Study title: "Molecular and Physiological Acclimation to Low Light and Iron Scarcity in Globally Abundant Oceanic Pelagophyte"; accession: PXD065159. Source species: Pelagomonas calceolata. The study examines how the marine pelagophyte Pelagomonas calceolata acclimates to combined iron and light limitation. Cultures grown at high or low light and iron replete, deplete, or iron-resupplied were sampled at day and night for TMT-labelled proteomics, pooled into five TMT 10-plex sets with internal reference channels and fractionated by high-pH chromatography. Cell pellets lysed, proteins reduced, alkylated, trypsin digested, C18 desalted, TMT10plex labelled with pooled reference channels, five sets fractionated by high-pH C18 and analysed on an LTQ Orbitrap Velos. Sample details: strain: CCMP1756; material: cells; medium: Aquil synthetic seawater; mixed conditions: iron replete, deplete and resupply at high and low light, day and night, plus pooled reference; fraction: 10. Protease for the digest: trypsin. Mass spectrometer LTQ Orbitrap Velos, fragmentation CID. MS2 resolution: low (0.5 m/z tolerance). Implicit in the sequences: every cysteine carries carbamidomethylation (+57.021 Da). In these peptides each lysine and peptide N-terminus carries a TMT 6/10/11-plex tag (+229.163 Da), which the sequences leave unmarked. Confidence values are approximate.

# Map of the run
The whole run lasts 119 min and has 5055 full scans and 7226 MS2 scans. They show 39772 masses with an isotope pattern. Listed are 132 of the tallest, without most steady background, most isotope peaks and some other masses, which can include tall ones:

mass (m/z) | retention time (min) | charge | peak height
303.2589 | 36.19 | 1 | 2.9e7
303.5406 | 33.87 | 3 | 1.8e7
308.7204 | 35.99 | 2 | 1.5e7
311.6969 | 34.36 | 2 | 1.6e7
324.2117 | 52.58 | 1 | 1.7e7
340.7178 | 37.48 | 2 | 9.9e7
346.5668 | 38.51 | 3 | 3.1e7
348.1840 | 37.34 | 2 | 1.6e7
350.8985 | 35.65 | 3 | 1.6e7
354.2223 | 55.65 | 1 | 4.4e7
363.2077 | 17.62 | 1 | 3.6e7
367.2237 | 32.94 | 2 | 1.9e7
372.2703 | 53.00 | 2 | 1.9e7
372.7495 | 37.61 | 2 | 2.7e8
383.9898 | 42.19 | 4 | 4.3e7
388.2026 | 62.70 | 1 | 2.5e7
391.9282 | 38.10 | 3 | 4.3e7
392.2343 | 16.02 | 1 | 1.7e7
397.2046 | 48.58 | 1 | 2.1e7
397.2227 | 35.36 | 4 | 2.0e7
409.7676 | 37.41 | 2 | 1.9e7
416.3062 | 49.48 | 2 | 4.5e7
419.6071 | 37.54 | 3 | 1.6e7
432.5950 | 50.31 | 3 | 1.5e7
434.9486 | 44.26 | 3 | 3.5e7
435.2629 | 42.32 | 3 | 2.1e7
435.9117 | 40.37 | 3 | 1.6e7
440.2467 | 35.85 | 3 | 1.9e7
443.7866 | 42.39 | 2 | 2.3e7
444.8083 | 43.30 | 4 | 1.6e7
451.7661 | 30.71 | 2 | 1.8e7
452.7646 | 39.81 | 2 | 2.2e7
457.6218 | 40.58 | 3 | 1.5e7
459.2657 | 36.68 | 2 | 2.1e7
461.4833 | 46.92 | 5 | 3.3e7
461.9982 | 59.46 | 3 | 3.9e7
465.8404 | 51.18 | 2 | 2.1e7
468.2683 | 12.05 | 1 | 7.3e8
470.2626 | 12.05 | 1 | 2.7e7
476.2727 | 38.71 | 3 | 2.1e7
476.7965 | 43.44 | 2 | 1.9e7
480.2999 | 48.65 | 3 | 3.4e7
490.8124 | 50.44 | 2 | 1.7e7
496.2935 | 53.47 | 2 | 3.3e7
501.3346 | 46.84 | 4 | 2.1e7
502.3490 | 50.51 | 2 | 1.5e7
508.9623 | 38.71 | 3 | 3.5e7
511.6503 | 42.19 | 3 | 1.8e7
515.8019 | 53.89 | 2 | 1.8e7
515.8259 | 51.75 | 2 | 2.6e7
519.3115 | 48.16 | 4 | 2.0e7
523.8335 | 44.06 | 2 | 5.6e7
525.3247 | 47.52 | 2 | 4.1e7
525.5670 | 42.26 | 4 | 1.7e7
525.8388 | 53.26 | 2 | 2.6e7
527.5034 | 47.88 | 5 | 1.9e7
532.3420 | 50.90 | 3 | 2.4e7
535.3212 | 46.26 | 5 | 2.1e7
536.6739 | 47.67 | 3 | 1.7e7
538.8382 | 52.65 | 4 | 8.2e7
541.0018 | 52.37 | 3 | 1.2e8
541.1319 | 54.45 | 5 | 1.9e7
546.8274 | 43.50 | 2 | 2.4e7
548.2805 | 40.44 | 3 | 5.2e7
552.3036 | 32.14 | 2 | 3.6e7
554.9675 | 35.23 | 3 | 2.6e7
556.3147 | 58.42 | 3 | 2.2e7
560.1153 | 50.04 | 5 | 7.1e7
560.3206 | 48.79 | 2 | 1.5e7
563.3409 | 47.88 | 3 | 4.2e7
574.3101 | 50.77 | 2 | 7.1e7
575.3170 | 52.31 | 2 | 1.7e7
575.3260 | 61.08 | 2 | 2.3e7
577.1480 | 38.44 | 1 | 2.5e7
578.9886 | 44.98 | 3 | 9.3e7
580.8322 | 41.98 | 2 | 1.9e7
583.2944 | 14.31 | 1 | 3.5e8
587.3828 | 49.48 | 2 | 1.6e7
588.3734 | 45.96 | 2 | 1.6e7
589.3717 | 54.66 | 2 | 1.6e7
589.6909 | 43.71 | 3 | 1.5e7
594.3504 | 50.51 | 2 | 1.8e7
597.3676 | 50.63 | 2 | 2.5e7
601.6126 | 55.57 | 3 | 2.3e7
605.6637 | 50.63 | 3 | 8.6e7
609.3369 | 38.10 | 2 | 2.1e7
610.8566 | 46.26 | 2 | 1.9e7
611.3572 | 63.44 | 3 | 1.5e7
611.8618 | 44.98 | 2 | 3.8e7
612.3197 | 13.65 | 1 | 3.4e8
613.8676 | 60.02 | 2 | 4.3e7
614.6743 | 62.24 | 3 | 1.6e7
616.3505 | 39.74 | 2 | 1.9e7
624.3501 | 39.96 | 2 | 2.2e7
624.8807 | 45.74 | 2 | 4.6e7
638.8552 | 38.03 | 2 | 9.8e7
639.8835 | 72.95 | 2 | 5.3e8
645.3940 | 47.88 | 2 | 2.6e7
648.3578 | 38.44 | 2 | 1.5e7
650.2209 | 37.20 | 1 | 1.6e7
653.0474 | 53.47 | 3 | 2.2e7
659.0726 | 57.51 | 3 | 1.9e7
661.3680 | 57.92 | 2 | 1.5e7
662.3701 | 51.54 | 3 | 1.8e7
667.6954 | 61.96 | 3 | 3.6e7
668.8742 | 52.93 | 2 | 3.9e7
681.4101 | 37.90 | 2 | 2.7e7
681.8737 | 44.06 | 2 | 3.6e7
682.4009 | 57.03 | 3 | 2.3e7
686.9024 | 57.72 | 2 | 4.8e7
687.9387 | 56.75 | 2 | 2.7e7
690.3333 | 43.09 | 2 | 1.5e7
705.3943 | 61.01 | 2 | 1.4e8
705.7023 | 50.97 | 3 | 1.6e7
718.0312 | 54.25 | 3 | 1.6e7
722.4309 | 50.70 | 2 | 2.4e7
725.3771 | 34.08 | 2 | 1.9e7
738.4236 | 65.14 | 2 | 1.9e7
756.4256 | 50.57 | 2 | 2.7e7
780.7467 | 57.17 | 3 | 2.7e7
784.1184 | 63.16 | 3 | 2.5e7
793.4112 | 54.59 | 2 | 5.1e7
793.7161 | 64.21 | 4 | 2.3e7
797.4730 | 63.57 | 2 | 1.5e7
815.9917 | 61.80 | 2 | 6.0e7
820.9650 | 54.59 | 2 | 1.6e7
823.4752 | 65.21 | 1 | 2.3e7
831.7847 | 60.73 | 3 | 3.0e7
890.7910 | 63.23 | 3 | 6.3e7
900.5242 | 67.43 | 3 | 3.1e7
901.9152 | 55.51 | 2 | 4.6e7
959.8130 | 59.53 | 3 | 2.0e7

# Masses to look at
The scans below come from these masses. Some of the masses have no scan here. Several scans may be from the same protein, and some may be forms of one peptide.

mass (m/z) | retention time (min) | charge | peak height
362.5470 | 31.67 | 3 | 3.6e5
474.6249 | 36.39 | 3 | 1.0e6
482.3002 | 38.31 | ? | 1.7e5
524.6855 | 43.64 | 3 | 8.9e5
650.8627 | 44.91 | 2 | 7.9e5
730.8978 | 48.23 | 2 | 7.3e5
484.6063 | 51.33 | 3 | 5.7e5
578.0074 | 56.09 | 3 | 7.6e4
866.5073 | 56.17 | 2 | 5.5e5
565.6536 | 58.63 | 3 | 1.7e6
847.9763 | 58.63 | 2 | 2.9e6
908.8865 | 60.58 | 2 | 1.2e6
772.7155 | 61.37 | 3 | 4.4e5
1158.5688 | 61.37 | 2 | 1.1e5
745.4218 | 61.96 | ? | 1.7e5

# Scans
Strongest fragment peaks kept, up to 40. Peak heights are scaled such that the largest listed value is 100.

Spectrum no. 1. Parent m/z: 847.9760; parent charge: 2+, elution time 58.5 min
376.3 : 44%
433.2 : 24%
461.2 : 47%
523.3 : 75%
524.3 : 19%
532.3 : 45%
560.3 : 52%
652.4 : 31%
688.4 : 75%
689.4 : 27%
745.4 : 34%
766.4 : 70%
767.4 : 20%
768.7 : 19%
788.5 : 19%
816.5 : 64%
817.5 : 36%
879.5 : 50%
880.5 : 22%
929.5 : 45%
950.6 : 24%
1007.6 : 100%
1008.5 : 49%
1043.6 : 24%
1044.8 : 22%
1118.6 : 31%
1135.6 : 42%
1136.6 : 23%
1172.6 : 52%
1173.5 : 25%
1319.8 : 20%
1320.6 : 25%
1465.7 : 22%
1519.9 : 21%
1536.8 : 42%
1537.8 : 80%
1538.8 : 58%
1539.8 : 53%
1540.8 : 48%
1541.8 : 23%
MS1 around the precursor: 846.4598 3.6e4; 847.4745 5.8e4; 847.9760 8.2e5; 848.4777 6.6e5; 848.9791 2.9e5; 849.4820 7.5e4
Peaks accounted for:
y1: 376.3
a3: 433.2
b3: 461.2
y2: 523.3
y2 iso1: 524.3
a4: 532.3
b4: 560.3
y3: 652.4
b5: 688.4
b5 iso1: 689.4
b6: 745.4
y4: 766.4
y4 iso1: 767.4
a7: 788.5
b7: 816.5
b7 iso1: 817.5
y5: 879.5
y5 iso1: 880.5
b8: 929.5
y6: 950.6
y7: 1007.6
y7 iso1: 1008.5
b9: 1043.6
y8: 1135.6
y8 iso1: 1136.6
b10: 1172.6
b10 iso1: 1173.5
b11: 1319.8
Top candidate: SGSVQGALNEFK (prob. 99%)
From: Uncharacterized protein (PECAL_2P26930, A0A8J2X0P6)

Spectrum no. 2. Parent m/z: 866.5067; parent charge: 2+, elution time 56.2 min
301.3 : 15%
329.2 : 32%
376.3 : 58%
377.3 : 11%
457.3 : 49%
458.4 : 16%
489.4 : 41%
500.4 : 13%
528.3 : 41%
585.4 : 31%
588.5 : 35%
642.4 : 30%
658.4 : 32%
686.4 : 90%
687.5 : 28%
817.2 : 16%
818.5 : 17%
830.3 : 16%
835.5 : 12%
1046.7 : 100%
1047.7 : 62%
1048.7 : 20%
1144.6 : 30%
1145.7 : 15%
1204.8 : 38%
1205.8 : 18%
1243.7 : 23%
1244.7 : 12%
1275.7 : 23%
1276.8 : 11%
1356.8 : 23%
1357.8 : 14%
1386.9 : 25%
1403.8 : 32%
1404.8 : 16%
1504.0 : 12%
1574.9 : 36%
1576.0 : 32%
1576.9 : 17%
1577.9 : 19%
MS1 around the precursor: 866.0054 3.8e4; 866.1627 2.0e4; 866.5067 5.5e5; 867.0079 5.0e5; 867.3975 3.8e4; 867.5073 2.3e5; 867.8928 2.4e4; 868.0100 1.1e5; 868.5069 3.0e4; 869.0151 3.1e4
Peaks accounted for:
a1: 301.3
b1: 329.2
y1: 376.3
y1 iso1: 377.3
b2: 457.3
b2 iso1: 458.4
y2: 489.4
a3: 500.4
b3: 528.3
b4: 585.4
y3: 588.5
a5: 658.4
b5: 686.4
b5 iso1: 687.5
y5: 818.5
y7: 1046.7
y7 iso1: 1047.7
b9: 1144.6
b9 iso1: 1145.7
y9: 1204.8
y9 iso1: 1205.8
b10: 1243.7
b10 iso1: 1244.7
y10: 1275.7
y10 iso1: 1276.8
b11: 1356.8
b11 iso1: 1357.8
y11-17: 1386.9
y11: 1403.8
y11 iso1: 1404.8
Top candidate: VQAGTPMTEVIK (prob. 99%)
From: Ubiquitin-like domain-containing protein (PCAL00307_LOCUS19147, A0A7S4A4T4)

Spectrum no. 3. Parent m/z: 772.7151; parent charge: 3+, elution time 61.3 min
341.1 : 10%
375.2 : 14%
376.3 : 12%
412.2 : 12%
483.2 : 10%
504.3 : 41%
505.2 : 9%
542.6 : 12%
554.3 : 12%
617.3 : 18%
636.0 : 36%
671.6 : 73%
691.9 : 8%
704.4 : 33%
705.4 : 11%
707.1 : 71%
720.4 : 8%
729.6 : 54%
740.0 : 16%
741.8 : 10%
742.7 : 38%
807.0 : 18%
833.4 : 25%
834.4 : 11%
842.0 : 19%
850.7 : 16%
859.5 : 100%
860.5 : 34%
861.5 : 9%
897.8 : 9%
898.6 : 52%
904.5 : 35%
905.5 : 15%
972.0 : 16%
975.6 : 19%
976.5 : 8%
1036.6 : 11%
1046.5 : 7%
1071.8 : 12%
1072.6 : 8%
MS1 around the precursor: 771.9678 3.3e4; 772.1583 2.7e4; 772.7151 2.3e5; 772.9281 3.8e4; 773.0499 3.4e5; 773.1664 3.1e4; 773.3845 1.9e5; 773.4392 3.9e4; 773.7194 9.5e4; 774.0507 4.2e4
Peaks accounted for:
y3: 375.2
y4: 504.3
y4 iso1: 505.2
y5: 617.3
b12^2: 636.0
b13^2: 671.6
y6: 704.4
y6 iso1: 705.4
b14^2: 707.1
y15-18^2: 720.4
y15^2: 729.6
b15^2: 742.7
b16^2: 807.0
y7: 833.4
y7 iso1: 834.4
b17^2: 850.7
b7: 859.5
b7 iso1: 860.5
y8: 904.5
y8 iso1: 905.5
y9: 975.6
y9 iso1: 976.5
y10: 1046.5
b21^2: 1071.8
Top candidate: LAMDAGAPGADAAAAESLEEAR (prob. 90%)
From: MIF4G-like type 1 domain-containing protein (PECAL_6P05040, A0A8J2X4H0)

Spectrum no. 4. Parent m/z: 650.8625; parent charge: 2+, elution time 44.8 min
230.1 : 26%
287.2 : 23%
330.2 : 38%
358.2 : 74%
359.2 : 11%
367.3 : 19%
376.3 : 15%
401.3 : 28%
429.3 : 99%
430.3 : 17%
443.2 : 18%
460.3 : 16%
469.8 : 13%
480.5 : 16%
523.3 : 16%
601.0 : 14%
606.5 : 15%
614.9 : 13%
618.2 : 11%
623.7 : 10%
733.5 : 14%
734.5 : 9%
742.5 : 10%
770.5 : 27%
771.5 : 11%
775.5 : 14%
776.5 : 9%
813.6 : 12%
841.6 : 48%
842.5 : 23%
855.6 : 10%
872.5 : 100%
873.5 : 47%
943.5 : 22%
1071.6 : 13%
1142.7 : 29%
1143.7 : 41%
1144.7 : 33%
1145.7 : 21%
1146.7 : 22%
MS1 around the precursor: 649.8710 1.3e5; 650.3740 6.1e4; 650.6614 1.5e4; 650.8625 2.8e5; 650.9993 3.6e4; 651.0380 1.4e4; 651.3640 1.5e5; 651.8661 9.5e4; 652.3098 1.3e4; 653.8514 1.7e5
Peaks accounted for:
b1: 287.2
a2: 330.2
b2: 358.2
b2 iso1: 359.2
a3: 401.3
b3: 429.3
b3 iso1: 430.3
y4-17: 443.2
y4: 460.3
a6: 742.5
b6: 770.5
b6 iso1: 771.5
y7: 775.5
y7 iso1: 776.5
b7: 841.6
b7 iso1: 842.5
y8: 872.5
y8 iso1: 873.5
y9: 943.5
Top candidate: GAAPPFAPTSR (prob. 99%)
From: Uncharacterized protein (PECAL_4P07020, A0A8J2STP2)

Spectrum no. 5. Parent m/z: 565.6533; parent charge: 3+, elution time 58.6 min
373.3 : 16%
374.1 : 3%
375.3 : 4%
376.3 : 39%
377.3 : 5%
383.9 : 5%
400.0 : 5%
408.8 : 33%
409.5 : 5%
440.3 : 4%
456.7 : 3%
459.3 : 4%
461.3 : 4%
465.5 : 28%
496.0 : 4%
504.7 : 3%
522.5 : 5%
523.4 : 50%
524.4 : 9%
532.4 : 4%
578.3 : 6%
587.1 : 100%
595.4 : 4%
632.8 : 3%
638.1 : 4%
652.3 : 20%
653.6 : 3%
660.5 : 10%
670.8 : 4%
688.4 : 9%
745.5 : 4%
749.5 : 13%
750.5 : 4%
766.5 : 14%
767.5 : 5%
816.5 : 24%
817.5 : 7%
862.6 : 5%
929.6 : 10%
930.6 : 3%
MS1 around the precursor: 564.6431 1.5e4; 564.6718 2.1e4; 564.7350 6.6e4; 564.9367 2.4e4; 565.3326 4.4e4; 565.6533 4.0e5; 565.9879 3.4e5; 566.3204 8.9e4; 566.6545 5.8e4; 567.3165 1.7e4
Same neutral mass as scan 1, at another charge and at about the same time. Shared peaks include that scan's b3, b5, b6, b7, b8, y1, y2 and y4.
Peaks accounted for:
b6^2: 373.3
y1: 376.3
y1 iso1: 377.3
b7^2: 408.8
y5^2: 440.3
b3: 461.3
b8^2: 465.5
b9^2: 522.5
y2: 523.4
y2 iso1: 524.4
a4: 532.4
b10^2: 587.1
b11^2: 660.5
b5: 688.4
b6: 745.5
y4-17: 749.5
y4-17 iso1: 750.5
y4: 766.5
y4 iso1: 767.5
b7: 816.5
b7 iso1: 817.5
y5-17: 862.6
b8: 929.6
b8 iso1: 930.6
Top candidate: SGSVQGALNEFK (prob. 99%)
From: Uncharacterized protein (PECAL_2P26930, A0A8J2X0P6)

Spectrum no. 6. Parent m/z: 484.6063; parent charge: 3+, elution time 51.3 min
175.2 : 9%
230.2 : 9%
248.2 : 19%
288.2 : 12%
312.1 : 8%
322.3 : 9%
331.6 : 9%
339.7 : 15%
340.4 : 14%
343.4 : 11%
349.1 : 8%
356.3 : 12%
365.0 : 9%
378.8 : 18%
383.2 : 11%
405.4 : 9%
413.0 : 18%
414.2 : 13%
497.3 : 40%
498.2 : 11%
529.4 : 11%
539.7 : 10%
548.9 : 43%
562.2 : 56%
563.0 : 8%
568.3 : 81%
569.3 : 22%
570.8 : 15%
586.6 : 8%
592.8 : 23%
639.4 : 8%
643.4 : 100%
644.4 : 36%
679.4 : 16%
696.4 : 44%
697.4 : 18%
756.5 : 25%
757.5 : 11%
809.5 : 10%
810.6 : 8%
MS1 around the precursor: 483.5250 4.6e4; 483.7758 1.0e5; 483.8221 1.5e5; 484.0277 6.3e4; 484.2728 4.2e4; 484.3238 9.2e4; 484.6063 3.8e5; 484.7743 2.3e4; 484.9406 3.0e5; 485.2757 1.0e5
Peaks accounted for:
y1: 175.2
y2: 312.1
b1: 343.4
y3: 383.2
y7^2: 405.4
y4: 497.3
y4 iso1: 498.2
b2: 529.4
y5: 568.3
y5 iso1: 569.3
b8^2: 570.8
b9^2: 639.4
b3: 643.4
b3 iso1: 644.4
y6-17: 679.4
y6: 696.4
y6 iso1: 697.4
b4: 756.5
b4 iso1: 757.5
y7: 809.5
Top candidate: LWNIQANAHR (prob. 99%)
From: Branched-chain-amino-acid transaminase (PCAL00307_LOCUS2510, A0A7S4E3F8)

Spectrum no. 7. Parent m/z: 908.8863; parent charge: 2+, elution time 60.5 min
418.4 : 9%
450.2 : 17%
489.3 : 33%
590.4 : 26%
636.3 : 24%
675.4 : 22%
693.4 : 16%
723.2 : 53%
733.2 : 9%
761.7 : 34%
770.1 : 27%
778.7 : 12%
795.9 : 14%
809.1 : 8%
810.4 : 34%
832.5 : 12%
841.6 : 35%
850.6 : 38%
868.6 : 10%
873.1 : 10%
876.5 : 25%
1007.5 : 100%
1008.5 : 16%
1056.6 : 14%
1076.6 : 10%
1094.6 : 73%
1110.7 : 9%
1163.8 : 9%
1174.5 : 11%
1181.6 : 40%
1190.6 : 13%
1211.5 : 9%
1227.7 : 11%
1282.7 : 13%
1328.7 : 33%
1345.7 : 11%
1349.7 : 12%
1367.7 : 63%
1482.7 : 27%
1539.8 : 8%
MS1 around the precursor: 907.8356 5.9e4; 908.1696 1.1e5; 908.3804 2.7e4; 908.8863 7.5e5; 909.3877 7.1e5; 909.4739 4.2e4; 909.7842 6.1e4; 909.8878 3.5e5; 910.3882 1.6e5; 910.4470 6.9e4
Peaks accounted for:
b2: 418.4
y4: 450.2
b3: 489.3
b4: 590.4
y5: 636.3
y6: 723.2
y7: 810.4
b7: 876.5
b8: 1007.5
b8 iso1: 1008.5
y9: 1056.6
b9-18: 1076.6
b9: 1094.6
b10: 1181.6
y11: 1227.7
y12: 1328.7
b11-18: 1349.7
b11: 1367.7
b12: 1482.7
b13: 1539.8
Top candidate: STATGNDMSSWDGCV (prob. 99%)
From: Uncharacterized protein (PECAL_3P04760, A0A8J2SEK0)

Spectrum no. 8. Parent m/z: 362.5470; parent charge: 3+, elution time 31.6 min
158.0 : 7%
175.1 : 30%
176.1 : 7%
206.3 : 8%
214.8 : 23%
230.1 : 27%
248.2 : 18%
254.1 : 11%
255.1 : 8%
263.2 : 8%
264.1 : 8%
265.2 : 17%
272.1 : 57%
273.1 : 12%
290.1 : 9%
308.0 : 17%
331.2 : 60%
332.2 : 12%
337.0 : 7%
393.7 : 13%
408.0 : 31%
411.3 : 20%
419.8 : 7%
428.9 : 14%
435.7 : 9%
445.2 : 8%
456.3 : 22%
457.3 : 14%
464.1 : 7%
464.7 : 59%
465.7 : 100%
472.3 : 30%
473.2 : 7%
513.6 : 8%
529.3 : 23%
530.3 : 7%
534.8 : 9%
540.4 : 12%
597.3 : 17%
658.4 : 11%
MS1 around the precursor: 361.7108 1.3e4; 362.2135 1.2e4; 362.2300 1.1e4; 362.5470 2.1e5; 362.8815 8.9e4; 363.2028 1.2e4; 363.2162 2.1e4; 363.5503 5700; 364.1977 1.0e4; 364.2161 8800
Peaks accounted for:
y1-17: 158.0
y1: 175.1
y3^2: 214.8
y2-18: 254.1
y2: 272.1
y5^2: 308.0
a1: 331.2
b5^2: 408.0
b6^2: 456.3
b2: 472.3
b2 iso1: 473.2
b3: 529.3
b3 iso1: 530.3
y5-17: 597.3
b4: 658.4
Top candidate: ELGERPR (prob. 99%)
From: MIF4G-like type 1 domain-containing protein (PECAL_6P05040, A0A8J2X4H0)

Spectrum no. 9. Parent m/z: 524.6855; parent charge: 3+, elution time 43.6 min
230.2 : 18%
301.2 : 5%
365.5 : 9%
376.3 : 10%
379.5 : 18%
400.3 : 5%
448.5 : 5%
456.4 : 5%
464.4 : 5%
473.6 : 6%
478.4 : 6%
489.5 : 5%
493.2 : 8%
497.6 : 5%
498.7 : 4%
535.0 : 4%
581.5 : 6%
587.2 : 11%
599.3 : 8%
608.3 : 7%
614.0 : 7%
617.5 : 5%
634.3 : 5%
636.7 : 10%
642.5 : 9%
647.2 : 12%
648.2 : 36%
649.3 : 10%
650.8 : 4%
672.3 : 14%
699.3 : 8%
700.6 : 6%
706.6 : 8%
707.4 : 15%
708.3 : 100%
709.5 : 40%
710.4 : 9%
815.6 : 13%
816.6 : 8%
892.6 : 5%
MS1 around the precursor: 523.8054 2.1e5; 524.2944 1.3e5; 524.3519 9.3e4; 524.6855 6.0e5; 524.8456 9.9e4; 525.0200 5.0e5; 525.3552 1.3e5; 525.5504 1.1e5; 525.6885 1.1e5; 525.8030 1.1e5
Peaks accounted for:
b1: 301.2
y1: 376.3
b3^2: 379.5
b2: 400.3
b5^2: 478.4
b6^2: 535.0
y6^2: 587.2
b7^2 or y3-18: 599.3
y3: 617.5
y7^2: 636.7
y5: 815.6
y5 iso1: 816.6
Top candidate: AVKPTLQK (prob. 99%)
From: Uncharacterized protein (PECAL_4P07020, A0A8J2STP2)

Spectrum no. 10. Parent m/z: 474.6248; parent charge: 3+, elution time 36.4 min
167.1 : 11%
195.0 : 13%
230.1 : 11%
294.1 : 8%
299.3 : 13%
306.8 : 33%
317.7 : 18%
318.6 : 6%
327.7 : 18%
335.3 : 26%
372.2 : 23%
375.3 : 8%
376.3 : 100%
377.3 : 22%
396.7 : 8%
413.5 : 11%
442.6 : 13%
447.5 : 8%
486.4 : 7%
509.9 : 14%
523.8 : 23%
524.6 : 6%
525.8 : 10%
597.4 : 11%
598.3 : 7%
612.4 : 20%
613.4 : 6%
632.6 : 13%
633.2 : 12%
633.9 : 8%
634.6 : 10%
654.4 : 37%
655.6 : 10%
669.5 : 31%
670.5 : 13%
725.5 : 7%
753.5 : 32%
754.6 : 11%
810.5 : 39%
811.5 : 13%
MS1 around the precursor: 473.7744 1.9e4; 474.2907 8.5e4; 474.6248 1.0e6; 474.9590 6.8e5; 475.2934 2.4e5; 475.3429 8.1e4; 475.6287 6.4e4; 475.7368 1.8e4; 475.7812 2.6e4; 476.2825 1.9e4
Peaks accounted for:
y3^2: 306.8
b5^2: 327.7
y4^2: 335.3
b2: 372.2
y1: 376.3
b7-18^2: 396.7
y6^2: 413.5
b9^2: 523.8
y8^2: 525.8
b4: 597.4
y3: 612.4
y3 iso1: 613.4
b5: 654.4
b5 iso1: 655.6
y4: 669.5
y4 iso1: 670.5
a6: 725.5
b6: 753.5
b6 iso1: 754.6
b7: 810.5
b7 iso1: 811.5
Top candidate: AAPQGVGHVK (prob. 99%)
From: Branched-chain-amino-acid transaminase (PCAL00307_LOCUS2510, A0A7S4E3F8)

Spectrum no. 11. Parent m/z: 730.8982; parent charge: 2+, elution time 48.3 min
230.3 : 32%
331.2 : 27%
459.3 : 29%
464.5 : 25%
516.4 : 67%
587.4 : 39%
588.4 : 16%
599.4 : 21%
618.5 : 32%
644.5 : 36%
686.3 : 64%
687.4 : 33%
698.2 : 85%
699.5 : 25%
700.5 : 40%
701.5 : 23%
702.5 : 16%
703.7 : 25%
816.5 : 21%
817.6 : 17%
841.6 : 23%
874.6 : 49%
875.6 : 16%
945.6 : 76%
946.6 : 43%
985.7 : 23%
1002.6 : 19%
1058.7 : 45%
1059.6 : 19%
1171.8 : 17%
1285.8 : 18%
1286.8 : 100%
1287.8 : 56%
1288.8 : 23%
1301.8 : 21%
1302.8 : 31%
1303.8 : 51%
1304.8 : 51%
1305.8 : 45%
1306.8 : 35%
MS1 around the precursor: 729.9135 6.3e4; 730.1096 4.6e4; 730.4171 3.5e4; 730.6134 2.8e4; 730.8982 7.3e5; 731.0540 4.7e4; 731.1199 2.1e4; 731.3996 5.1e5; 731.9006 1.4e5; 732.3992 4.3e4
Peaks accounted for:
b1: 331.2
b2: 459.3
y4: 516.4
b3: 587.4
b3 iso1: 588.4
b4: 644.5
b6: 816.5
y7: 817.6
y8: 874.6
y8 iso1: 875.6
b7: 945.6
b7 iso1: 946.6
y9: 1002.6
b8: 1058.7
b8 iso1: 1059.6
b9: 1171.8
b10: 1286.8
b10 iso1: 1287.8
Top candidate: TQQGATELLDR (prob. 99%)
From: Prefoldin subunit 5 (PCAL00307_LOCUS10092, A0A7S3ZUY5)

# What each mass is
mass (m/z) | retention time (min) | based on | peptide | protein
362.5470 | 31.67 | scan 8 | ELGERPR | MIF4G-like type 1 domain-containing protein (A0A8J2X4H0)
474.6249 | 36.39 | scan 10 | AAPQGVGHVK | Branched-chain-amino-acid transaminase (A0A7S4E3F8)
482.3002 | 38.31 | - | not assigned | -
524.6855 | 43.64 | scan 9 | AVKPTLQK | Uncharacterized protein (A0A8J2STP2)
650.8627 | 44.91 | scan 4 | GAAPPFAPTSR | Uncharacterized protein (A0A8J2STP2)
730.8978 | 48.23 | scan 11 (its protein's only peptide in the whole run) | TQQGATELLDR | Prefoldin subunit 5 (A0A7S3ZUY5) (rests on one peptide)
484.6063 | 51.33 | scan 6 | LWNIQANAHR | Branched-chain-amino-acid transaminase (A0A7S4E3F8)
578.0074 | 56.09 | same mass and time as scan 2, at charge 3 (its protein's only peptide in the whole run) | VQAGTPMTEVIK | Ubiquitin-like domain-containing protein (A0A7S4A4T4) (rests on one peptide)
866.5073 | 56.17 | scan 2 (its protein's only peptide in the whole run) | VQAGTPMTEVIK | Ubiquitin-like domain-containing protein (A0A7S4A4T4) (rests on one peptide)
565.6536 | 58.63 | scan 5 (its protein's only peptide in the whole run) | SGSVQGALNEFK | Uncharacterized protein (A0A8J2X0P6) (rests on one peptide)
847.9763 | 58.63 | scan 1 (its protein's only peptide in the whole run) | SGSVQGALNEFK | Uncharacterized protein (A0A8J2X0P6) (rests on one peptide)
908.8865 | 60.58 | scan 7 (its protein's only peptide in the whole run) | STATGNDMSSWDGCV | Uncharacterized protein (A0A8J2SEK0) (rests on one peptide)
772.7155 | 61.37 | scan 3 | LAMDAGAPGADAAAAESLEEAR | MIF4G-like type 1 domain-containing protein (A0A8J2X4H0)
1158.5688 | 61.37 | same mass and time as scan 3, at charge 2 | LAMDAGAPGADAAAAESLEEAR | MIF4G-like type 1 domain-containing protein (A0A8J2X4H0)
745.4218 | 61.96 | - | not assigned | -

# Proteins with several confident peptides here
- Scans 3 and 8: 2 peptides of MIF4G-like type 1 domain-containing protein (PECAL_6P05040, A0A8J2X4H0). These scans cover residues 115-121 and 642-663 of its 722 residues.
- Scans 4 and 9: 2 peptides of Uncharacterized protein (PECAL_4P07020, A0A8J2STP2). These scans cover residues 401-408 and 587-597 of its 711 residues.
- Scans 6 and 10: 2 peptides of Branched-chain-amino-acid transaminase (PCAL00307_LOCUS2510, A0A7S4E3F8). These scans cover residues 161-170 and 264-273 of its 433 residues.